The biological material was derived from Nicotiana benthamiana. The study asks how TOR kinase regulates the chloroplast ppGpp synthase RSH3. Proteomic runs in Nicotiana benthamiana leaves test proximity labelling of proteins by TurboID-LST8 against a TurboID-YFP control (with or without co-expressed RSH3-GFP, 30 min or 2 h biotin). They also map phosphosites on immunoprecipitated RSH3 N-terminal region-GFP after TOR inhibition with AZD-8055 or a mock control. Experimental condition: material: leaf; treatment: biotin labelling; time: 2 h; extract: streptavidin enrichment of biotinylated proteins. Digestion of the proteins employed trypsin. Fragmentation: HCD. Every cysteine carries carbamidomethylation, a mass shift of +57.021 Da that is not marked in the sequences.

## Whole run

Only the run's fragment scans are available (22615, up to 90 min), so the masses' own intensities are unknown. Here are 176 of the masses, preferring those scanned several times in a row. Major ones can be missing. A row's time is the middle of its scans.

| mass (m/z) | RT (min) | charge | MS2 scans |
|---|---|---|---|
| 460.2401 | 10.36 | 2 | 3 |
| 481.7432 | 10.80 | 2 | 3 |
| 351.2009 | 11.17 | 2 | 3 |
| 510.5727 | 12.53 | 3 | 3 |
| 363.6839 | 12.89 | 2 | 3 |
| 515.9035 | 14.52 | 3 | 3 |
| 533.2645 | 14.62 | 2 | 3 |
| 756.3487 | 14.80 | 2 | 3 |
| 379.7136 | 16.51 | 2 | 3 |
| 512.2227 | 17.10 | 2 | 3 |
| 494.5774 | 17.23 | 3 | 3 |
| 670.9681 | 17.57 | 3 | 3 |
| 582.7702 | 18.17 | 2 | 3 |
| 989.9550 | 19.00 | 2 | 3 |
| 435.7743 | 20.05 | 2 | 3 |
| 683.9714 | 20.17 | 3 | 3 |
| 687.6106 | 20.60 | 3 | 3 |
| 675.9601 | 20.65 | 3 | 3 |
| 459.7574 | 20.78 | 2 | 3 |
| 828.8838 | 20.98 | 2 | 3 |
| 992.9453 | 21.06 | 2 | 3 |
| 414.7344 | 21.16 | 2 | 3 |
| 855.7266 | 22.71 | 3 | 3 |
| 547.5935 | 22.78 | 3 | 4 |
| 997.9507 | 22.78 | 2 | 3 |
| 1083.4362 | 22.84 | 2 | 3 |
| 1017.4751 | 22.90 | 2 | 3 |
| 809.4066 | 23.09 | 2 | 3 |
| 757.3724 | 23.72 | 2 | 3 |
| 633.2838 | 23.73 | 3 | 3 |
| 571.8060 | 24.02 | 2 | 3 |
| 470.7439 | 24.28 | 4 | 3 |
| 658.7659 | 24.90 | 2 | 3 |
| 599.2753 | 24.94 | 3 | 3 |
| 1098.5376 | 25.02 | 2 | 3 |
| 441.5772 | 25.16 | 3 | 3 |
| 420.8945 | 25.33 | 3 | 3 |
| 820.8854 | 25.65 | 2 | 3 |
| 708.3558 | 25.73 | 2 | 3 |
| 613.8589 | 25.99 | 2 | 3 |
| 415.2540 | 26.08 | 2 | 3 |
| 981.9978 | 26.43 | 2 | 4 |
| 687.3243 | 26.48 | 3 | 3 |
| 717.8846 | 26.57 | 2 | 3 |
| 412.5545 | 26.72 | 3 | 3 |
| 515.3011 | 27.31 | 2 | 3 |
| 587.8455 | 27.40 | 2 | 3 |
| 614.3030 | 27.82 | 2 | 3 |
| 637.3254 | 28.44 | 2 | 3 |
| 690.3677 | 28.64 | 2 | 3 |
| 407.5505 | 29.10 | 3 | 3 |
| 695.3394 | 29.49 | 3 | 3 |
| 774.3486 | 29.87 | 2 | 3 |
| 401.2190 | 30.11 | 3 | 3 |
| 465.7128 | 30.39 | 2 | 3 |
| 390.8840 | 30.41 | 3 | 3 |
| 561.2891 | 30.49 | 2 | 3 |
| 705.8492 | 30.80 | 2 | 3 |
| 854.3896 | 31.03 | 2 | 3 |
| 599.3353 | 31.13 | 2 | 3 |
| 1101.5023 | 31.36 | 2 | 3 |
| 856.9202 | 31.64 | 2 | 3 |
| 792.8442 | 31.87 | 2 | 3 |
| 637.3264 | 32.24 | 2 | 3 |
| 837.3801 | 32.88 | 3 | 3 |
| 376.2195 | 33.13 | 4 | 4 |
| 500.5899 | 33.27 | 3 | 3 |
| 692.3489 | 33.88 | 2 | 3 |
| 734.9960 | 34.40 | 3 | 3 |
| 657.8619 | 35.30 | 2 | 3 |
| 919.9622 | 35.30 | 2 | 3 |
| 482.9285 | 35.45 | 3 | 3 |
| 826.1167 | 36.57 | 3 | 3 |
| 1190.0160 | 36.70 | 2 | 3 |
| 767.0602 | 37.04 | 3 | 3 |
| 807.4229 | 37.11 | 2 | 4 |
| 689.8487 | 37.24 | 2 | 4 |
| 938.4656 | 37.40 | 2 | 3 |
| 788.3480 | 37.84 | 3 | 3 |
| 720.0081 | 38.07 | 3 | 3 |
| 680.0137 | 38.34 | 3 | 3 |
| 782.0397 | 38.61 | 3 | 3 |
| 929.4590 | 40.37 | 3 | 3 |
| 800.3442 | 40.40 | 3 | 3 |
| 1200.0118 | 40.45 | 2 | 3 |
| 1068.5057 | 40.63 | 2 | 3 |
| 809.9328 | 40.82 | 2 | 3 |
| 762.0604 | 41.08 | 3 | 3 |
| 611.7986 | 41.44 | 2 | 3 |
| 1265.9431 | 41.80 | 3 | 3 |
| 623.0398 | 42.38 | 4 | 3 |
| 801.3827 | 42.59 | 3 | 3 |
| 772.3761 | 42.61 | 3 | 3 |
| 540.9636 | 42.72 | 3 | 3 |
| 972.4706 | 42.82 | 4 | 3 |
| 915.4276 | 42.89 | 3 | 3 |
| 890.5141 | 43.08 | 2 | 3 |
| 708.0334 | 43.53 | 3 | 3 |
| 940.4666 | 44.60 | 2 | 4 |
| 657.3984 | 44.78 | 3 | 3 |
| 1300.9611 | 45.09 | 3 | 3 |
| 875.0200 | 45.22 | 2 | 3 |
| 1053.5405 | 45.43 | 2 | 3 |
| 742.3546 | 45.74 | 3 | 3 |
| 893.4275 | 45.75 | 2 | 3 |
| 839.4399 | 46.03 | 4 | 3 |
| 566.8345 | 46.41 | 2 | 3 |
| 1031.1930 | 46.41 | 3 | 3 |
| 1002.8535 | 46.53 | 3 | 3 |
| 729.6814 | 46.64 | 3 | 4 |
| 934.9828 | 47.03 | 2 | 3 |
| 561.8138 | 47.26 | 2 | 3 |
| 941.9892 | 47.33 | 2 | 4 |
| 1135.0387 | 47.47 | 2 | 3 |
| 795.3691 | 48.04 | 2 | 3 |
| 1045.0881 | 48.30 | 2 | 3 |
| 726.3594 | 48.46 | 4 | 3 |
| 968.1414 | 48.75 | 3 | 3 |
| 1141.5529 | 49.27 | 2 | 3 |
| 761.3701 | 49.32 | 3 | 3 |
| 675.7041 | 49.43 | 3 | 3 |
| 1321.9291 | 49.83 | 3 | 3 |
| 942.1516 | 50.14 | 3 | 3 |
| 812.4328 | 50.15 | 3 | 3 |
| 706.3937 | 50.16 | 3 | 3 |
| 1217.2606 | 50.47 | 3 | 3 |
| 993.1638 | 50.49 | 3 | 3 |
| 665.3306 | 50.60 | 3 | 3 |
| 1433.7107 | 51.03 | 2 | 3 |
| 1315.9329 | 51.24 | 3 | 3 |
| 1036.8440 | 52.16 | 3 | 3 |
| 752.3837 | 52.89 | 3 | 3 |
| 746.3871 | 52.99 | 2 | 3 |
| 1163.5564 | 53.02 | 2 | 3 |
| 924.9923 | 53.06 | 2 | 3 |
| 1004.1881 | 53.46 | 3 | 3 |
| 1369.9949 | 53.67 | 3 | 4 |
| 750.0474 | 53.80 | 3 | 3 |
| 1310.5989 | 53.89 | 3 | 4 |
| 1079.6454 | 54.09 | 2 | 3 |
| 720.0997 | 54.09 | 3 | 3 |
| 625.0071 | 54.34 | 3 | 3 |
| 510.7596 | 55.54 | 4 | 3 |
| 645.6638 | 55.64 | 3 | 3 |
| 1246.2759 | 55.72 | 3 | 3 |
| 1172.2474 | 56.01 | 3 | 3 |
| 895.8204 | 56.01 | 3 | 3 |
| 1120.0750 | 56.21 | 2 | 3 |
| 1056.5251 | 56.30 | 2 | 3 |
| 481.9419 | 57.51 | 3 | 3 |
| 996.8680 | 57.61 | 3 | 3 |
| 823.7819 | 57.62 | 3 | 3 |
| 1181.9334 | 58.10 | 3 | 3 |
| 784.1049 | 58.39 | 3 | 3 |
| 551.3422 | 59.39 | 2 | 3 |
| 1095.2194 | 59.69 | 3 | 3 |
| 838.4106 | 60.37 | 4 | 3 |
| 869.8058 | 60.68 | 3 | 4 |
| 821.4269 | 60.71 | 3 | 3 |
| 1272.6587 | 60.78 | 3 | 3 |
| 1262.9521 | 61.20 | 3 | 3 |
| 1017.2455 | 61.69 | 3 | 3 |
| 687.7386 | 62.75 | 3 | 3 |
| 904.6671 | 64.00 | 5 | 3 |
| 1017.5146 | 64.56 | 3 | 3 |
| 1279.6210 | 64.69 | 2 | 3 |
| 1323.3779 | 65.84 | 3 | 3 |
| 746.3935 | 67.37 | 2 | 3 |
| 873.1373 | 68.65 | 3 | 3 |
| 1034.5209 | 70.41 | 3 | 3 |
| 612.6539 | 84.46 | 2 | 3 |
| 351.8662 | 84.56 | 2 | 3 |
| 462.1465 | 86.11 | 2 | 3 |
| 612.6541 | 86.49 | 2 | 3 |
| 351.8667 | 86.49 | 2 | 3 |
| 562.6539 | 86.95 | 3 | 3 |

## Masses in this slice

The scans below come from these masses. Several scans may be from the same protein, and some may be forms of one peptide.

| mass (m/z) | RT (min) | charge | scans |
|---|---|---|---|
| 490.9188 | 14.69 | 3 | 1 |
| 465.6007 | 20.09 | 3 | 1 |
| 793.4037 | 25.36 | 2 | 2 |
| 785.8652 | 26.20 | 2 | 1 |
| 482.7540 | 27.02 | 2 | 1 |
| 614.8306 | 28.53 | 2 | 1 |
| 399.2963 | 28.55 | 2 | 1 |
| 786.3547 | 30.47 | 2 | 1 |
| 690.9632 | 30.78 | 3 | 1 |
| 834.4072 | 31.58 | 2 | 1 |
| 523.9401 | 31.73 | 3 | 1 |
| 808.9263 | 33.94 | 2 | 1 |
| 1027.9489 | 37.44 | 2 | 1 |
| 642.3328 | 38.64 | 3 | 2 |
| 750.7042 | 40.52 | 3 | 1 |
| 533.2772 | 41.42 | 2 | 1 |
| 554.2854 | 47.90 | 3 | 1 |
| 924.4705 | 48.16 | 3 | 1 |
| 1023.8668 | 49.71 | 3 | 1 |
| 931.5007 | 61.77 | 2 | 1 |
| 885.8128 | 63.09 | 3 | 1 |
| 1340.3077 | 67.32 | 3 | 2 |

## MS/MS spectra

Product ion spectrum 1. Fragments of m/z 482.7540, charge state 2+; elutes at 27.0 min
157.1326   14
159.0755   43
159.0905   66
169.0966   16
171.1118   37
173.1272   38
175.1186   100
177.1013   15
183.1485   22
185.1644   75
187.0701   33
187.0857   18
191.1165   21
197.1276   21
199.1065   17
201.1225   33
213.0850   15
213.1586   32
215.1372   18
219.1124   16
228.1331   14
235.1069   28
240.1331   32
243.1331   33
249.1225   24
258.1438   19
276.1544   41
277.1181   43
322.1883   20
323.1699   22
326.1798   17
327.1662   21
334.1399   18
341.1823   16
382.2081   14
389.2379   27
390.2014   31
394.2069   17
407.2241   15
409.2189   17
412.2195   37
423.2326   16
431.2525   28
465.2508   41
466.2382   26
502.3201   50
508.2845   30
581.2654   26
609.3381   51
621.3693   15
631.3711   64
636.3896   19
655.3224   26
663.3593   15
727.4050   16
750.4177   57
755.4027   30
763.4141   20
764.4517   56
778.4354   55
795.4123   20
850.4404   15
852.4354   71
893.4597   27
First choice: ADFELLEK
Estimated probability: 0.99
Alternative assignments: none close
From: Xylose isomerase (LOC104247486, A0A1U7YSL8, Nicotiana sylvestris)
Annotated peaks:
y2: 276.1544
y3: 389.2379
y4: 502.3201
y5: 631.3711
y6: 778.4354
y7: 893.4597
b2: 187.0701
b3: 334.1399
y2-H2O: 258.1438
a2: 159.0755

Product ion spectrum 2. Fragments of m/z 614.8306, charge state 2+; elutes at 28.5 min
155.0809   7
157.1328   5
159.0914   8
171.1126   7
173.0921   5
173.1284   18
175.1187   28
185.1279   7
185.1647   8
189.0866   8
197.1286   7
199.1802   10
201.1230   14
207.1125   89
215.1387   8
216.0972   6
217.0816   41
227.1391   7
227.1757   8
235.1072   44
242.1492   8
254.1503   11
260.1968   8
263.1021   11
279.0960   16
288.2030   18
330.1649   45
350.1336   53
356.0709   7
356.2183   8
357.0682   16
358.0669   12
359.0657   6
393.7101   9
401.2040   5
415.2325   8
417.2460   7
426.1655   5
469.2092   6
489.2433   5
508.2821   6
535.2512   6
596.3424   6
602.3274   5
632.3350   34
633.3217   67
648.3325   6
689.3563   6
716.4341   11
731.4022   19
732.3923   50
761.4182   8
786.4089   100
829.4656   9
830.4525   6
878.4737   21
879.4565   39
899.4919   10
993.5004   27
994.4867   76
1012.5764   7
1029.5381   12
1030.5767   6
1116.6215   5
First choice: SELLPSLGAADR
Estimated probability: 0.99
Alternative assignments: none close
From: Transportin-1 (LOC104239811, A0A1U7XLA3, Nicotiana sylvestris)
Annotated peaks:
y1: 175.1187
y5: 489.2433
y6: 602.3274
y7: 689.3563
y8: 786.4089
y8^2+: 393.7101
y9: 899.4919
y10: 1012.5764
b2: 217.0816
b3: 330.1649
a2: 189.0866
internal LGA: 242.1492
internal ELL: 356.2183
Likely interfering peptide: AYDFVSQEIR (2+, m/z 614.30): b2 235.1072, y2 288.2030, b3 350.1336, y3 417.2460, y5 632.3350, y6 731.4022, y7 878.4737, y8 993.5004

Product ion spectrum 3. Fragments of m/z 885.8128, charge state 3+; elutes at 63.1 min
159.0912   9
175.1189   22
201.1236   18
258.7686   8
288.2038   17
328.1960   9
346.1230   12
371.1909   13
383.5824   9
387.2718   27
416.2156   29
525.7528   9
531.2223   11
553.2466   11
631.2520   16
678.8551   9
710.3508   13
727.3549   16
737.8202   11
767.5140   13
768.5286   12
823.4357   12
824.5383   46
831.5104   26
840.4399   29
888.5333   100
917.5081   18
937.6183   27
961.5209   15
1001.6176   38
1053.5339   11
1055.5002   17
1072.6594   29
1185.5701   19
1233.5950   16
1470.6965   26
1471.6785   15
First choice: VTNTPDVLTEDVADLAIGLM(+15.99)LAVLR
Estimated probability: 0.99
Alternative assignments: none close
From: Glyoxylate/hydroxypyruvate/pyruvate reductase 2KGR-like (LOC107815351, A0A1S4C5C0, Nicotiana tabacum)
Annotated peaks:
y1: 175.1189
y2: 288.2038
y3: 387.2718
y7: 831.5104
y8: 888.5333
y9: 1001.6176
y10: 1072.6594
b2: 201.1236
b4: 416.2156
b7: 727.3549
b8: 840.4399
b11: 1185.5701
b14: 1470.6965
y7-CH4SO: 767.5140
y8-CH4SO: 824.5383
y9-CH4SO: 937.6183
internal TED: 346.1230
internal ADLA: 371.1909

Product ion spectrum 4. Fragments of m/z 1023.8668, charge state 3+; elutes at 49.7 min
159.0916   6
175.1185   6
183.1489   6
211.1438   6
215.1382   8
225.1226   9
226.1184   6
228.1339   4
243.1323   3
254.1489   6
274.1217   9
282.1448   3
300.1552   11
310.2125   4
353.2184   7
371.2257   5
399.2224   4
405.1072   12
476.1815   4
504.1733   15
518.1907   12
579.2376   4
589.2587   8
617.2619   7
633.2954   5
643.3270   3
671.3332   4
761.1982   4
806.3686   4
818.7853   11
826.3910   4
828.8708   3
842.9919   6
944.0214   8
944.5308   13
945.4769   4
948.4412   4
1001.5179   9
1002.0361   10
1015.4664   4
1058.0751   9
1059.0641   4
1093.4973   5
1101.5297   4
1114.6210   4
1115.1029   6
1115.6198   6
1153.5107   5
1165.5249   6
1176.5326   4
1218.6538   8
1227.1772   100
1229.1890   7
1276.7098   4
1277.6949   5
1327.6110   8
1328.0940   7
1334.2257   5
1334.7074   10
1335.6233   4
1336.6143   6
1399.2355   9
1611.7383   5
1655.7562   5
First choice: ICEDVPQLLDSDISGLSERPITVFLPR
Estimated probability: 0.90
Alternative assignments: none close
From: Transportin-1 (LOC104239811, A0A1U7XLA3, Nicotiana sylvestris)
Annotated peaks:
y1: 175.1185
y15^2+: 842.9919
y17^2+: 944.0214
y19^2+: 1058.0751
y20^2+: 1114.6210
y22^2+: 1227.1772
y23^2+: 1276.7098
y24^2+: 1334.2257
b2: 274.1217
b4: 518.1907
b5: 617.2619
y22-NH3^2+: 1218.6538
internal CED: 405.1072
internal CEDV: 504.1733
y17^2+ M+1: 944.5308

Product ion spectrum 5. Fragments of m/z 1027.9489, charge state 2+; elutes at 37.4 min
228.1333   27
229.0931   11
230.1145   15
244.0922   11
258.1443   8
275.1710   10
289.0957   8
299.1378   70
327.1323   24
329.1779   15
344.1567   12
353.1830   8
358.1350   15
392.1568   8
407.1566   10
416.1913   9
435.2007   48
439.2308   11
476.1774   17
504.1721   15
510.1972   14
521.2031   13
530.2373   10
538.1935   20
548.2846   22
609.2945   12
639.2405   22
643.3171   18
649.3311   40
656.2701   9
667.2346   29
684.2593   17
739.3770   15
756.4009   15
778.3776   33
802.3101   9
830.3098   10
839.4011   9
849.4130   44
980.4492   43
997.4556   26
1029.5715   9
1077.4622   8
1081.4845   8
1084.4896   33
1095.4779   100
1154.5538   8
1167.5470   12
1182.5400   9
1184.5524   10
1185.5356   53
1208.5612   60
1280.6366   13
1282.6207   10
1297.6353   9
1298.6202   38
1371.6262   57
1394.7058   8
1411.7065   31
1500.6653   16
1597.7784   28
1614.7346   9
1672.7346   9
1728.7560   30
First choice: YYGGNEYIDMAETLCQK
Estimated probability: 0.99
Alternative assignments: none close
From: Serine hydroxymethyltransferase (LOC104246713, A0A1U7YG19, Nicotiana sylvestris)
Annotated peaks:
y2: 275.1710
y3: 435.2007
y4: 548.2846
y5: 649.3311
y6: 778.3776
y7: 849.4130
y8: 980.4492
y9: 1095.4779
y10: 1208.5612
y11: 1371.6262
y12: 1500.6653
y15: 1728.7560
b2: 327.1323
b6: 684.2593
y2-NH3: 258.1443
y9-H2O: 1077.4622
b5-NH3: 538.1935
b6-NH3: 667.2346
a2: 299.1378
a6: 656.2701
internal GGN: 229.0931
internal NE: 244.0922
internal CQ: 289.0957
internal GGNE: 358.1350
internal YGGN: 392.1568
internal NEY: 407.1566

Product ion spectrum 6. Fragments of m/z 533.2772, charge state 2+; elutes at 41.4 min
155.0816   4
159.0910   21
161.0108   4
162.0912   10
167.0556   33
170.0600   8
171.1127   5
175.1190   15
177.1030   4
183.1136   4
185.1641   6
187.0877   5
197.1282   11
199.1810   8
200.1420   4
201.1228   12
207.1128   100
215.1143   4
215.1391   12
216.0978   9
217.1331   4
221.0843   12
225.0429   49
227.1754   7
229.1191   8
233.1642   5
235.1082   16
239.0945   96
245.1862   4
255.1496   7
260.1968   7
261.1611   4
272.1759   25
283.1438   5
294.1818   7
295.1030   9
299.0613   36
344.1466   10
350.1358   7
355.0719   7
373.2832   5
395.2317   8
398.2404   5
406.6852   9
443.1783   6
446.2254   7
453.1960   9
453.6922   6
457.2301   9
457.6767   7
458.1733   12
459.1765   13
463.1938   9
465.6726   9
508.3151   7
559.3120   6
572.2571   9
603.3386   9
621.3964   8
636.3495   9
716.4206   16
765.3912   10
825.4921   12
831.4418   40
First choice: SFDLDDLLK
Estimated probability: 0.99
Alternative assignments: none close
From: Probable inactive receptor kinase RLK902 (LOC104243713, A0A1U7Y286, Nicotiana sylvestris)
Annotated peaks:
y2: 260.1968
y3: 373.2832
y5: 603.3386
y6: 716.4206
y7: 831.4418
b2: 235.1082
b3: 350.1358
a2: 207.1128
internal DLD: 344.1466
internal LDDL: 457.2301
internal DLDD: 459.1765

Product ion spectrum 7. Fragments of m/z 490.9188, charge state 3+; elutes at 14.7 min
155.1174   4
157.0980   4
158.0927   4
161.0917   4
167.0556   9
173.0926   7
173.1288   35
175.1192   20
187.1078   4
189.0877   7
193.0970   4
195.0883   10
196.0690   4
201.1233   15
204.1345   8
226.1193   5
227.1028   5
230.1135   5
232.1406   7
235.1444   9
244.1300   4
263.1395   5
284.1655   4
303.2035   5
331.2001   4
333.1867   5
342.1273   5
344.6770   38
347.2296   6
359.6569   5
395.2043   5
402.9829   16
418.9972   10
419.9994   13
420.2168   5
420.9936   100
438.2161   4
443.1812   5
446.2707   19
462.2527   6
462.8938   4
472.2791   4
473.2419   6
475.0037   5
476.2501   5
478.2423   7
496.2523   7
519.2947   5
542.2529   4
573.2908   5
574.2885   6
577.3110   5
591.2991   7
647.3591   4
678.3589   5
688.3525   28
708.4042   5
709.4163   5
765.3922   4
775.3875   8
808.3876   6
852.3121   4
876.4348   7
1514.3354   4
First choice: TVGHTVTSPEDTVK
Estimated probability: 0.99
Alternative assignments: none close
From: Phosphomannomutase (PMM, Q1W375, Nicotiana benthamiana)
Annotated peaks:
y3: 347.2296
y4: 462.2527
y5: 591.2991
y6: 688.3525
y6^2+: 344.6770
y7: 775.3875
y8: 876.4348
b2: 201.1233
b4: 395.2043
b5: 496.2523
y5-H2O: 573.2908
b5-H2O: 478.2423
b6-H2O: 577.3110
b7-H2O: 678.3589
b8-H2O: 765.3922
a2: 173.1288
internal PED: 342.1273
internal PEDT: 443.1812

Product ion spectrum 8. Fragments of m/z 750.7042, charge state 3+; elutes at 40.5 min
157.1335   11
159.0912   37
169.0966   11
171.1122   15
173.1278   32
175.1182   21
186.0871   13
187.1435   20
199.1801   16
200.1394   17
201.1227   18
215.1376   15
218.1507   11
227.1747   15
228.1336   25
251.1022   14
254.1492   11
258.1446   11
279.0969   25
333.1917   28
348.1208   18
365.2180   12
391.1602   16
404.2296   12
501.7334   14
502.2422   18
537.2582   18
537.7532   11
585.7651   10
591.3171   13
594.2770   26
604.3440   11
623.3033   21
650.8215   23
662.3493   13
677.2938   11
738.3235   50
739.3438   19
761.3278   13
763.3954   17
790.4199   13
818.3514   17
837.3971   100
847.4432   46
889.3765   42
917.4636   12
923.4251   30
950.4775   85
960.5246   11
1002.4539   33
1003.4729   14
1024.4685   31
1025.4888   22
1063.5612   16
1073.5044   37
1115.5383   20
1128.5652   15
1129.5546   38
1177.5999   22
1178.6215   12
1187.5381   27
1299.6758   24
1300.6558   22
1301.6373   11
First choice: GAYDRNPDLANLLVDEEFAK
Estimated probability: 0.99
Alternative assignments: none close
From: 6-phosphogluconate dehydrogenase, decarboxylating (LOC104223882, A0A1U7W529, Nicotiana sylvestris)
Annotated peaks:
y2: 218.1507
y3: 365.2180
y5: 623.3033
y6: 738.3235
y7: 837.3971
y8: 950.4775
y9: 1063.5612
y10: 1177.5999
b6: 677.2938
b8: 889.3765
b9: 1002.4539
b9^2+: 501.7334
b10: 1073.5044
b10^2+: 537.2582
b11: 1187.5381
b11^2+: 594.2770
b12^2+: 650.8215
y2-H2O: 200.1394
y2-NH3: 201.1227
b11-NH3^2+: 585.7651
internal AN: 186.0871
internal LL-CO: 199.1801
internal LL: 227.1747
internal NL: 228.1336
internal YD-CO: 251.1022
internal YD: 279.0969

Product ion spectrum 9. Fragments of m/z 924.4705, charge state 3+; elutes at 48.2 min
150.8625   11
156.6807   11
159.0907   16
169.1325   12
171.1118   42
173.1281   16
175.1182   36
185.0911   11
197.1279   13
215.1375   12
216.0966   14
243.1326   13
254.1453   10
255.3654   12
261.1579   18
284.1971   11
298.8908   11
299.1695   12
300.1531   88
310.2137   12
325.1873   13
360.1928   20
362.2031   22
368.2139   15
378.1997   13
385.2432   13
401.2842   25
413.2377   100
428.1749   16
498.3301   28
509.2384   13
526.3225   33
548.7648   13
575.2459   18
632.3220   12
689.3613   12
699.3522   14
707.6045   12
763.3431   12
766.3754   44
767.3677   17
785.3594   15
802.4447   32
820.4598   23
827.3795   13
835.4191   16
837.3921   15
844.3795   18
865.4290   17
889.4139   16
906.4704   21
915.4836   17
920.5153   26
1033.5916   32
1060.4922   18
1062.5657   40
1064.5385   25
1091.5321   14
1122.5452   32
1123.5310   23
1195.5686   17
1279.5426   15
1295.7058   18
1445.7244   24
First choice: GLELIPSENFTSLSVM(+15.99)QAVGSVMTNK at M+3
Estimated probability: 0.80
Alternative assignments: anything else (confidence 0.20)
From: a variant or close relative of Serine hydroxymethyltransferase (LOC104246713, A0A1U7YG19, Nicotiana sylvestris), if the peptide is right
Annotated peaks:
y2: 261.1579
y3: 362.2031
y8: 835.4191
y9: 906.4704
b2: 171.1118
b3: 300.1531
b4: 413.2377
b5: 526.3225
a4: 385.2432
a5: 498.3301
internal QAV: 299.1695
internal PSEN: 428.1749
internal PSENF: 575.2459

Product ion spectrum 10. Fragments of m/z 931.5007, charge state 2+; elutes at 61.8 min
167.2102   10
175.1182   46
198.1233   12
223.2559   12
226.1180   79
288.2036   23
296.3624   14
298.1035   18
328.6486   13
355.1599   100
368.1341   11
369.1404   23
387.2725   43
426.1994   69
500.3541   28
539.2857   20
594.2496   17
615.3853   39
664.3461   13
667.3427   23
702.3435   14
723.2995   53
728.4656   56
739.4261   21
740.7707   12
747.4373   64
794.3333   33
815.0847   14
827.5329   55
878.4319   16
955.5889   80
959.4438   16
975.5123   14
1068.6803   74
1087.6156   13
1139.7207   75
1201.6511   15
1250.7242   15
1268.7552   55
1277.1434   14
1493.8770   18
First choice: (-17.03)-QADAPQEALQVLDIVLR
Estimated probability: 0.99
Alternative assignments: none close
From: Argonaute 1a (AGO1A, A0A7M1C899, Nicotiana benthamiana)
Annotated peaks:
y1: 175.1182
y2: 288.2036
y3: 387.2725
y4: 500.3541
y5: 615.3853
y6: 728.4656
y7: 827.5329
y8: 955.5889
y9: 1068.6803
y10: 1139.7207
y11: 1268.7552
y13: 1493.8770
y13^2+: 747.4373
b3: 298.1035
b4: 369.1404
b6: 594.2496
b7: 723.2995
b8: 794.3333
internal PQ-CO: 198.1233
internal PQ: 226.1180
internal PQE: 355.1599
internal APQE: 426.1994
internal PQEAL: 539.2857
internal PQEALQ: 667.3427

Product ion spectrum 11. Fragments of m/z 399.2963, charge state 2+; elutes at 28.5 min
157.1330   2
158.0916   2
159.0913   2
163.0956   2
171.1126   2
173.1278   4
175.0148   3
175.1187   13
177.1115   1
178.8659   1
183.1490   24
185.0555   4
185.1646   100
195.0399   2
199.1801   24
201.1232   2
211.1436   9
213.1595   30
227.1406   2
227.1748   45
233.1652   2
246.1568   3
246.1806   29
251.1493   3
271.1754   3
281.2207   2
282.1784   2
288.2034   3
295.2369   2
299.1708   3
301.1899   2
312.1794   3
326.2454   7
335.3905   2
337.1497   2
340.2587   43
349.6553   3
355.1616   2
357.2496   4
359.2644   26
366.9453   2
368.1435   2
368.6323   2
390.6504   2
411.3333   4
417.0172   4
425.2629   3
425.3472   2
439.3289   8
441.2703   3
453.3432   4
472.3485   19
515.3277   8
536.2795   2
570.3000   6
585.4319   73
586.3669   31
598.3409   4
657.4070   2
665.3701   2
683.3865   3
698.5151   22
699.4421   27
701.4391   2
First choice: VIIILVK
Estimated probability: 0.98
Alternative assignments: none close
From: 6-phosphogluconate dehydrogenase, decarboxylating (LOC104223882, A0A1U7W529, Nicotiana sylvestris)
Annotated peaks:
y2: 246.1806
y3: 359.2644
y4: 472.3485
y5: 585.4319
y6: 698.5151
b2: 213.1595
b3: 326.2454
b4: 439.3289
a2: 185.1646
a4: 411.3333
internal II-CO: 199.1801
internal II: 227.1748
internal III: 340.2587
internal IIIL: 453.3432

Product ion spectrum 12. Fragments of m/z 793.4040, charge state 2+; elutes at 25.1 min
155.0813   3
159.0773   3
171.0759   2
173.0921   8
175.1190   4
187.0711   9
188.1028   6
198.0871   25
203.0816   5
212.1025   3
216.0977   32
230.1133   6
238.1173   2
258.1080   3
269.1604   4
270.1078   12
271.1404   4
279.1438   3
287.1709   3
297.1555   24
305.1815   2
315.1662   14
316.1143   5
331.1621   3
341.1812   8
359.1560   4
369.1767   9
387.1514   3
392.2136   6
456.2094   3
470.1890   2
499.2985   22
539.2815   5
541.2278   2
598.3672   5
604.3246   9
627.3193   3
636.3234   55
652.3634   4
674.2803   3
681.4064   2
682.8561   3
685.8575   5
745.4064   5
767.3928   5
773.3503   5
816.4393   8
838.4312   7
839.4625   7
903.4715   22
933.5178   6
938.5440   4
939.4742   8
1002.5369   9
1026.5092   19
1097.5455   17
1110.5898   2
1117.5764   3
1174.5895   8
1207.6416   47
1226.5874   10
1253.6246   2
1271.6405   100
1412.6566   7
First choice: NTVPGDVSAM(+15.99)VPGGIR
Estimated probability: 0.99
Alternative assignments: none close
From: Serine hydroxymethyltransferase (LOC104246713, A0A1U7YG19, Nicotiana sylvestris)
Annotated peaks:
y1: 175.1190
y5: 499.2985
y6: 598.3672
y7: 745.4064
y8: 816.4393
y9: 903.4715
y10: 1002.5369
y11: 1117.5764
y12: 1174.5895
y13: 1271.6405
y13^2+: 636.3234
y14^2+: 685.8575
b2: 216.0977
b3: 315.1662
y7-CH4SO: 681.4064
y10-CH4SO: 938.5440
y12-CH4SO: 1110.5898
y13-CH4SO: 1207.6416
y13-H2O: 1253.6246
y13-CH4SO^2+: 604.3246
y13-H2O^2+: 627.3193
b2-H2O: 198.0871
b3-H2O: 297.1555
a2: 188.1028
a3: 287.1709
internal PG: 155.0813
internal SA: 159.0773
internal PGG: 212.1025
internal PGD: 270.1078
internal GDVS: 359.1560
internal VPGD: 369.1767
internal PGDVS: 456.2094

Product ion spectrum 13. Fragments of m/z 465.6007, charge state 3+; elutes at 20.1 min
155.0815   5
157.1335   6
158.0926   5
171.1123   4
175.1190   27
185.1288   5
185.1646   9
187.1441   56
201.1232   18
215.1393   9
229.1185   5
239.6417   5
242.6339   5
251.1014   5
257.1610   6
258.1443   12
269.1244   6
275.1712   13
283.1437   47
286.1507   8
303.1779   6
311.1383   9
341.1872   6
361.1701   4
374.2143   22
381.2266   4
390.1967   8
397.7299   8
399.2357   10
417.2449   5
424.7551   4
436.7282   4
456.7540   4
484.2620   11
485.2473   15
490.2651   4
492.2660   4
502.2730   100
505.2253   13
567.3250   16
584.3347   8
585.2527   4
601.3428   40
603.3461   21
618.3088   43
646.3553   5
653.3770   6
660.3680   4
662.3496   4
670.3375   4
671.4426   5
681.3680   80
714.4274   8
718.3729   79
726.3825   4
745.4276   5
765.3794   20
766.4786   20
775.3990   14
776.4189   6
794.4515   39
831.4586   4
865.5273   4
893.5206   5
First choice: ERLPANLVQAQR
Estimated probability: 0.99
Alternative assignments: none close
From: 6-phosphogluconate dehydrogenase, decarboxylating (LOC104223882, A0A1U7W529, Nicotiana sylvestris)
Annotated peaks:
y1: 175.1190
y2: 303.1779
y3: 374.2143
y4: 502.2730
y5: 601.3428
y6: 714.4274
b2: 286.1507
b3: 399.2357
b5: 567.3250
b6: 681.3680
b6^2+: 341.1872
b7: 794.4515
b7^2+: 397.7299
b8: 893.5206
y1-NH3: 158.0926
y4-H2O: 484.2620
y4-NH3: 485.2473
y9-NH3^2+: 490.2651
b2-NH3: 269.1244
b3-H2O: 381.2266
b4-H2O^2+: 239.6417
a6: 653.3770
a8: 865.5273

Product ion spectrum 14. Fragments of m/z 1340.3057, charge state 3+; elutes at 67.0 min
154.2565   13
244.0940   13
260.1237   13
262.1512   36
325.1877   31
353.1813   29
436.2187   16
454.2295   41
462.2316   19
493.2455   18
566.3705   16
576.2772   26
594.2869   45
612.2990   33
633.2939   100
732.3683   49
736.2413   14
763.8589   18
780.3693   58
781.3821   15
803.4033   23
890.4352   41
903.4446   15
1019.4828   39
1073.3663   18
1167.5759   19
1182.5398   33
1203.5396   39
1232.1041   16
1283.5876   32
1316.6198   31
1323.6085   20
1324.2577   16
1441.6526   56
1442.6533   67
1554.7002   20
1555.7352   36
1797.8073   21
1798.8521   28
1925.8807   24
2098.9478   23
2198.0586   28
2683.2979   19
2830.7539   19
First choice: unidentified

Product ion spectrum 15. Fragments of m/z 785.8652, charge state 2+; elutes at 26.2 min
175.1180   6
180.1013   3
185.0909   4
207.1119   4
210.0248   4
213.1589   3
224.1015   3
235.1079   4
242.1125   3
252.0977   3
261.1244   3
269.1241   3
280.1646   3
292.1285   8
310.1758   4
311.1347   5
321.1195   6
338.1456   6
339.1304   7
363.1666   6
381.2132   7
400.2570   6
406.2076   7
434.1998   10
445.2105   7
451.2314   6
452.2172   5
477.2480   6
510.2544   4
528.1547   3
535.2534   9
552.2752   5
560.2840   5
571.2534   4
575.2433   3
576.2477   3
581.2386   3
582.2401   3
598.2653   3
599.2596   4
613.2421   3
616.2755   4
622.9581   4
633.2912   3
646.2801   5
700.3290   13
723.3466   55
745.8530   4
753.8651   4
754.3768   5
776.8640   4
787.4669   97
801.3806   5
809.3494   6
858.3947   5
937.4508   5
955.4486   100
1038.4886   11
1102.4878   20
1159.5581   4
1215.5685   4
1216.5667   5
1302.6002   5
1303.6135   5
First choice: NGPSLM(+15.99)PGGSFEAYK
Estimated probability: 0.99
Alternative assignments: none close
From: 6-phosphogluconate dehydrogenase, decarboxylating (LOC104223882, A0A1U7W529, Nicotiana sylvestris)
Annotated peaks:
y2: 310.1758
y3: 381.2132
y4: 510.2544
y7: 801.3806
y8: 858.3947
y9: 955.4486
y10: 1102.4878
y11: 1215.5685
y12: 1302.6002
y13^2+: 700.3290
b3: 269.1241
b6: 616.2755
y10-CH4SO: 1038.4886
b3-NH3: 252.0977
b4-H2O: 338.1456
b4-NH3: 339.1304
b5-H2O: 451.2314
b5-NH3: 452.2172
b6-CH4SO: 552.2752
b6-H2O: 598.2653
prec-CH4SO^2+: 753.8651
prec-H2O^2+: 776.8640
internal GPS-H2O: 224.1015
internal GPS: 242.1125
internal GSF: 292.1285
internal PSLM(+15.99): 445.2105
internal PGGSFE: 575.2433
y11 M+1: 1216.5667
y12 M+1: 1303.6135

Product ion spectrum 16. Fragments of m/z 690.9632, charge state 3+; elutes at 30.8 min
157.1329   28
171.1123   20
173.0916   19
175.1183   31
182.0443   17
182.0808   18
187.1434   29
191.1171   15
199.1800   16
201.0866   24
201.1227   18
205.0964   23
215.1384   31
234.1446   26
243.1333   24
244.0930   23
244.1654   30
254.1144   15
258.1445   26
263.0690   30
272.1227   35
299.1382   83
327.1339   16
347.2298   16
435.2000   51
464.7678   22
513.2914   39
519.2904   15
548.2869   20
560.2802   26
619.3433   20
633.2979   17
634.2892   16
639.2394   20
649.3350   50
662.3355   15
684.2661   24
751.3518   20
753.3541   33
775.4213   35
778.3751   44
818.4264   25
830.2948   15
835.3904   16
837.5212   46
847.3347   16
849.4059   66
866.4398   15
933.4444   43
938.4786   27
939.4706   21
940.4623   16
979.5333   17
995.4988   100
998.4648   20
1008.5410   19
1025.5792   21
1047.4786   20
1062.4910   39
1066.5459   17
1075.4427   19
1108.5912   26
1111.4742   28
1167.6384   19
Relative to scan 5, this peptide measures about 15.98 Da heavier. Recurring here: scan 5's b2, b6, y3, y4, y5, y6 and y7. Moved by the same mass: scan 5's y9 to 1111.4742.
First choice: YYGGNEYIDM(+15.99)AETLCQK
Estimated probability: 0.99
Alternative assignments: none close
From: Serine hydroxymethyltransferase (LOC104246713, A0A1U7YG19, Nicotiana sylvestris)
Annotated peaks:
y3: 435.2000
y4: 548.2869
y5: 649.3350
y6: 778.3751
y7: 849.4059
y9: 1111.4742
b2: 327.1339
b6: 684.2661
b7: 847.3347
b9: 1075.4427
y2-NH3: 258.1445
y9-CH4SO: 1047.4786
b7-NH3: 830.2948
a2: 299.1382

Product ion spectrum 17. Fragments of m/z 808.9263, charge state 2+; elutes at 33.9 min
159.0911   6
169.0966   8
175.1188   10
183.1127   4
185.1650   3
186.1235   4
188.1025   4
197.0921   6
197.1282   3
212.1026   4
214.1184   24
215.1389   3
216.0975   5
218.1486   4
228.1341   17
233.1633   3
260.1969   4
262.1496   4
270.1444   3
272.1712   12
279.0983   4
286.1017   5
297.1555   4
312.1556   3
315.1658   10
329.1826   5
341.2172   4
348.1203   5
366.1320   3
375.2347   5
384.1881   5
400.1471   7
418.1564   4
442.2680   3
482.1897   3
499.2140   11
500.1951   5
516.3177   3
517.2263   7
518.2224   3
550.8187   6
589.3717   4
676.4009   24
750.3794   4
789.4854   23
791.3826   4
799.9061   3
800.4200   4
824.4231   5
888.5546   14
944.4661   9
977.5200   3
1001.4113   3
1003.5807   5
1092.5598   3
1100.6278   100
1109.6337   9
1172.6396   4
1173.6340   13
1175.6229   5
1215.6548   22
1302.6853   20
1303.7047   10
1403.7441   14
First choice: VNTSDPDVISTIISR
Estimated probability: 0.99
Alternative assignments: none close
From: 3-hydroxyisobutyryl-CoA hydrolase (LOC104241158, A0A1U7XXP1, Nicotiana sylvestris)
Annotated peaks:
y1: 175.1188
y2: 262.1496
y3: 375.2347
y5: 589.3717
y6: 676.4009
y7: 789.4854
y8: 888.5546
y9: 1003.5807
y10: 1100.6278
y10^2+: 550.8187
y11: 1215.6548
y12: 1302.6853
y13: 1403.7441
b2: 214.1184
b3: 315.1658
b5: 517.2263
y14-H2O^2+: 750.3794
b2-NH3: 197.0921
b3-H2O: 297.1555
b4-H2O: 384.1881
b5-H2O: 499.2140
b5-NH3: 500.1951
a2: 186.1235
prec-NH3^2+: 800.4200
internal NT-CO: 188.1025
internal TI-H2O: 197.1282
internal TI: 215.1389
internal NT: 216.0975
internal PDV: 312.1556
internal NTSD: 418.1564

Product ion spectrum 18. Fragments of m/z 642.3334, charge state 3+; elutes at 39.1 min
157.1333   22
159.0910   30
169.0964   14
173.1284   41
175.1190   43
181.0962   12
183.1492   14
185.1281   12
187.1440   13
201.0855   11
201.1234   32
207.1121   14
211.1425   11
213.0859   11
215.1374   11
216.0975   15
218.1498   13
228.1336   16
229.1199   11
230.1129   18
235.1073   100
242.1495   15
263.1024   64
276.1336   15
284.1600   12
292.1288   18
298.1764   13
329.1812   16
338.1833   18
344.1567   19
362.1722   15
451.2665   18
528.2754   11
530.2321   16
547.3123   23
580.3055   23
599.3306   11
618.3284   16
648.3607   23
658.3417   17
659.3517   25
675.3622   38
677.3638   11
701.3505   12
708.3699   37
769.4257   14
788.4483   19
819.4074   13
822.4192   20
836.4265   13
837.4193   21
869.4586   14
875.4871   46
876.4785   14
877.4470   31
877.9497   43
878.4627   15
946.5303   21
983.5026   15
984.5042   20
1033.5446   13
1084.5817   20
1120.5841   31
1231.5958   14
First choice: DFVTTLQSSASIQSEIAK
Estimated probability: 0.99
Alternative assignments: none close
From: Serine hydroxymethyltransferase (LOC104246713, A0A1U7YG19, Nicotiana sylvestris)
Annotated peaks:
y2: 218.1498
y5: 547.3123
y6: 675.3622
y6^2+: 338.1833
y7: 788.4483
y8: 875.4871
y9: 946.5303
y10: 1033.5446
y11: 1120.5841
b2: 263.1024
b3: 362.1722
b6: 677.3638
y2-NH3: 201.1234
y6-NH3: 658.3417
y6-H2O^2+: 329.1812
y12-NH3: 1231.5958
b3-H2O: 344.1567
b6-H2O: 659.3517
a2: 235.1073

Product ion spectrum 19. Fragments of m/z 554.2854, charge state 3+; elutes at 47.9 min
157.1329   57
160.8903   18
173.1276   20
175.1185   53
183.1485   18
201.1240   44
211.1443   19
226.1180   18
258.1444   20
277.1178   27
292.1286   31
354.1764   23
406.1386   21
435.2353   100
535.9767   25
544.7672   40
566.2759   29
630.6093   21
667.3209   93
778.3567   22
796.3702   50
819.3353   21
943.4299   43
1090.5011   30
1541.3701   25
First choice: ISAVSIFFETMPYR
Estimated probability: 0.99
Alternative assignments: none close
From: Serine hydroxymethyltransferase (LOC104246713, A0A1U7YG19, Nicotiana sylvestris)
Annotated peaks:
y1: 175.1185
y3: 435.2353
y4: 566.2759
y5: 667.3209
y6: 796.3702
y7: 943.4299
y8: 1090.5011
b2: 201.1240
y6-H2O: 778.3567
a2: 173.1276
internal SAV: 258.1444
internal FE: 277.1178

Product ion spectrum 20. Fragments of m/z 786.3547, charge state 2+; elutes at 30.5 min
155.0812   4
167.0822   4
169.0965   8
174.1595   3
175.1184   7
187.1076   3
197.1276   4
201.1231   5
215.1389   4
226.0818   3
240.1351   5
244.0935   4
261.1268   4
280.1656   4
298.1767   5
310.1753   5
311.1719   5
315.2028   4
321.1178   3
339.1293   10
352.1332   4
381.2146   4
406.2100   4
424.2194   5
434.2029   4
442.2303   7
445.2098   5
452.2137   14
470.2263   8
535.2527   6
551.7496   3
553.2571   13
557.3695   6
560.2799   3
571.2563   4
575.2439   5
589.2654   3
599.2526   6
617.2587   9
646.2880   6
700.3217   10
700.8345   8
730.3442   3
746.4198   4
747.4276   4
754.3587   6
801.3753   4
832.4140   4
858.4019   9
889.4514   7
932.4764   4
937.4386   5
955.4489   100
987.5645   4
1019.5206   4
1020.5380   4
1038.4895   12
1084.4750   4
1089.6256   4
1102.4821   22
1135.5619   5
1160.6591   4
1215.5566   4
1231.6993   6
Relative to scan 15, the neutral mass is about 0.98 Da heavier. The peaks in common include scan 15's y2, y3, y7, y8, y9, y10, y11 and y13^2+. Moved by the same mass: scan 15's b6 to 617.2587.
First choice: N(+0.98)GPSLM(+15.99)PGGSFEAYK
Estimated probability: 0.98
Alternative assignments: none close
From: 6-phosphogluconate dehydrogenase, decarboxylating (LOC104223882, A0A1U7W529, Nicotiana sylvestris)
Annotated peaks:
y2: 310.1753
y3: 381.2146
y7: 801.3753
y8: 858.4019
y9: 955.4489
y10: 1102.4821
y10^2+: 551.7496
y11: 1215.5566
y13^2+: 700.3217
b5: 470.2263
b6: 617.2587
y9-H2O: 937.4386
y10-CH4SO: 1038.4895
y10-H2O: 1084.4750
b4-H2O: 339.1293
b5-H2O: 452.2137
b6-CH4SO: 553.2571
b6-H2O: 599.2526
a5: 442.2303
a6: 589.2654
prec-CH4SO^2+: 754.3587
internal GP: 155.0812
internal SL: 201.1231
internal LM(+15.99): 261.1268
internal PSL-H2O: 280.1656
internal PSL: 298.1767
internal PSLM(+15.99): 445.2098
internal PGGSFE: 575.2439

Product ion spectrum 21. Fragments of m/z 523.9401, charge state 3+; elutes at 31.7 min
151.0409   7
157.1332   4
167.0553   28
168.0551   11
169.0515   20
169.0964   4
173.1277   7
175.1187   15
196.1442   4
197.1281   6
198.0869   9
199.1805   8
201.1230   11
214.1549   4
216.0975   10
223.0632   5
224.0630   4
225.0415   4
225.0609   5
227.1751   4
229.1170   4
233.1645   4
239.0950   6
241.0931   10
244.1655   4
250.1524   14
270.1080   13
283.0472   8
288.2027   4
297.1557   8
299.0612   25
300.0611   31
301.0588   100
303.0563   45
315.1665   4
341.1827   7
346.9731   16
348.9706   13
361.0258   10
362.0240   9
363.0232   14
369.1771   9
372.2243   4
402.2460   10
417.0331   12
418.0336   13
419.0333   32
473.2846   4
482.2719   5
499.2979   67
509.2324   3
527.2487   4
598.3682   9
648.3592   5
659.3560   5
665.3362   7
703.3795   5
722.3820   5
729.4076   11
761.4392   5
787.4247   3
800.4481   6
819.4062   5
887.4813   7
Against scan 12, this peptide measures about 15.99 Da lighter. The peaks in common include that scan's b2, b3, y1, y5 and y6. Moved by the same mass: that scan's y7 to 729.4076, y8 to 800.4481, y9 to 887.4813.
First choice: NTVPGDVSAMVPGGIR
Estimated probability: 0.99
Alternative assignments: none close
From: Serine hydroxymethyltransferase (LOC104246713, A0A1U7YG19, Nicotiana sylvestris)
Annotated peaks:
y1: 175.1187
y2: 288.2027
y4: 402.2460
y5: 499.2979
y5^2+: 250.1524
y6: 598.3682
y7: 729.4076
y8: 800.4481
y9: 887.4813
b2: 216.0975
b3: 315.1665
y5-NH3: 482.2719
b2-H2O: 198.0869
b3-H2O: 297.1557
internal PGD: 270.1080
internal VPGD: 369.1771
internal PGDVSA: 527.2487

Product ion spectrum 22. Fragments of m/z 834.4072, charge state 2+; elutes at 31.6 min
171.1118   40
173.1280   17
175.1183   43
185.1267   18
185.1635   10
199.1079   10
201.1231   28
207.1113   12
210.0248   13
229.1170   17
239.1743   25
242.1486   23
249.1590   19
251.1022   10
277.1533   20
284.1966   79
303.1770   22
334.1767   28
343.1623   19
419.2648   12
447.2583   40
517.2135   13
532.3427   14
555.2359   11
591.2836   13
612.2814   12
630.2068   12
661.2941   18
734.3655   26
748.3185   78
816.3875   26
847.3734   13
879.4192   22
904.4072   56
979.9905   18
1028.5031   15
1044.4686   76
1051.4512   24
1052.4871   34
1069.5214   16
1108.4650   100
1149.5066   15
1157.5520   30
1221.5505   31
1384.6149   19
First choice: GLLYLGM(+15.99)GVSGGEDGAR
Estimated probability: 0.99
Alternative assignments: none close
From: a variant or close relative of 6-phosphogluconate dehydrogenase, decarboxylating (LOC104223882, A0A1U7W529, Nicotiana sylvestris)
Annotated peaks:
y1: 175.1183
y3: 303.1770
y7: 661.2941
y8: 748.3185
y10: 904.4072
y11: 1051.4512
y12: 1108.4650
y13: 1221.5505
y14: 1384.6149
b2: 171.1118
b3: 284.1966
b4: 447.2583
y12-CH4SO: 1044.4686
y13-CH4SO: 1157.5520
a4: 419.2648
internal LY-CO: 249.1590
internal LY: 277.1533
internal YLG: 334.1767

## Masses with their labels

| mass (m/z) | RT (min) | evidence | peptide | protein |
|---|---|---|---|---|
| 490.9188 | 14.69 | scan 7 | TVGHTVTSPEDTVK | PMM |
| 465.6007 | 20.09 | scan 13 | ERLPANLVQAQR | 6-phosphogluconate dehydrogenase, decarboxylating (A0A1U7W529) |
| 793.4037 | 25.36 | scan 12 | NTVPGDVSAM(+15.99)VPGGIR | Serine hydroxymethyltransferase (A0A1U7YG19) |
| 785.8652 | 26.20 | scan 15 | NGPSLM(+15.99)PGGSFEAYK | 6-phosphogluconate dehydrogenase, decarboxylating (A0A1U7W529) |
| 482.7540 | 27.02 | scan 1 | ADFELLEK | Xylose isomerase (A0A1U7YSL8) |
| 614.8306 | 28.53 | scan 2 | SELLPSLGAADR | Transportin-1 (A0A1U7XLA3) |
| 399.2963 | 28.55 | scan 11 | VIIILVK | 6-phosphogluconate dehydrogenase, decarboxylating (A0A1U7W529) |
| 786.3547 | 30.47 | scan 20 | N(+0.98)GPSLM(+15.99)PGGSFEAYK | 6-phosphogluconate dehydrogenase, decarboxylating (A0A1U7W529) |
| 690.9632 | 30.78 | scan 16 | YYGGNEYIDM(+15.99)AETLCQK | Serine hydroxymethyltransferase (A0A1U7YG19) |
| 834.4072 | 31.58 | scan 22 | GLLYLGM(+15.99)GVSGGEDGAR | a variant or close relative of 6-phosphogluconate dehydrogenase, decarboxylating (A0A1U7W529) |
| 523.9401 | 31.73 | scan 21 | NTVPGDVSAMVPGGIR | Serine hydroxymethyltransferase (A0A1U7YG19) |
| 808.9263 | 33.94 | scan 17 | VNTSDPDVISTIISR | 3-hydroxyisobutyryl-CoA hydrolase (A0A1U7XXP1) |
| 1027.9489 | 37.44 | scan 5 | YYGGNEYIDMAETLCQK | Serine hydroxymethyltransferase (A0A1U7YG19) |
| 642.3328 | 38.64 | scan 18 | DFVTTLQSSASIQSEIAK | Serine hydroxymethyltransferase (A0A1U7YG19) |
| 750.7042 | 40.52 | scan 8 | GAYDRNPDLANLLVDEEFAK | 6-phosphogluconate dehydrogenase, decarboxylating (A0A1U7W529) |
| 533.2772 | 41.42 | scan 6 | SFDLDDLLK | Probable inactive receptor kinase RLK902 (A0A1U7Y286) |
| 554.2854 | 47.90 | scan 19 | ISAVSIFFETMPYR | Serine hydroxymethyltransferase (A0A1U7YG19) |
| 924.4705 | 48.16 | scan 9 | GLELIPSENFTSLSVM(+15.99)QAVGSVMTNK at M+3 (uncertain) | a variant or close relative of Serine hydroxymethyltransferase (A0A1U7YG19), if the peptide is right |
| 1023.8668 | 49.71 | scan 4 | ICEDVPQLLDSDISGLSERPITVFLPR | Transportin-1 (A0A1U7XLA3) |
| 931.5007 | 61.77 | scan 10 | (-17.03)-QADAPQEALQVLDIVLR | AGO1A |
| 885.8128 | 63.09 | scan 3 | VTNTPDVLTEDVADLAIGLM(+15.99)LAVLR | Glyoxylate/hydroxypyruvate/pyruvate reductase 2KGR-like (A0A1S4C5C0) |
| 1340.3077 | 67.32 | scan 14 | unlabelled | - |

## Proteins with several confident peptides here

- Scans 2 and 4: 2 peptides of Transportin-1 (LOC104239811, A0A1U7XLA3, Nicotiana sylvestris). These scans cover residues 96-107 and 158-184 of its 892 residues.
- Scans 5, 12, 16, 18, 19 and 21: 4 peptides of Serine hydroxymethyltransferase (LOC104246713, A0A1U7YG19, Nicotiana sylvestris). These scans cover residues 112-128, 190-203, 416-431 and 475-492 of its 518 residues. Scan 9 may belong here too.
- Scans 8, 11, 13, 15, 20 and 22: 5 peptides of 6-phosphogluconate dehydrogenase, decarboxylating (LOC104223882, A0A1U7W529, Nicotiana sylvestris) or of its close relatives.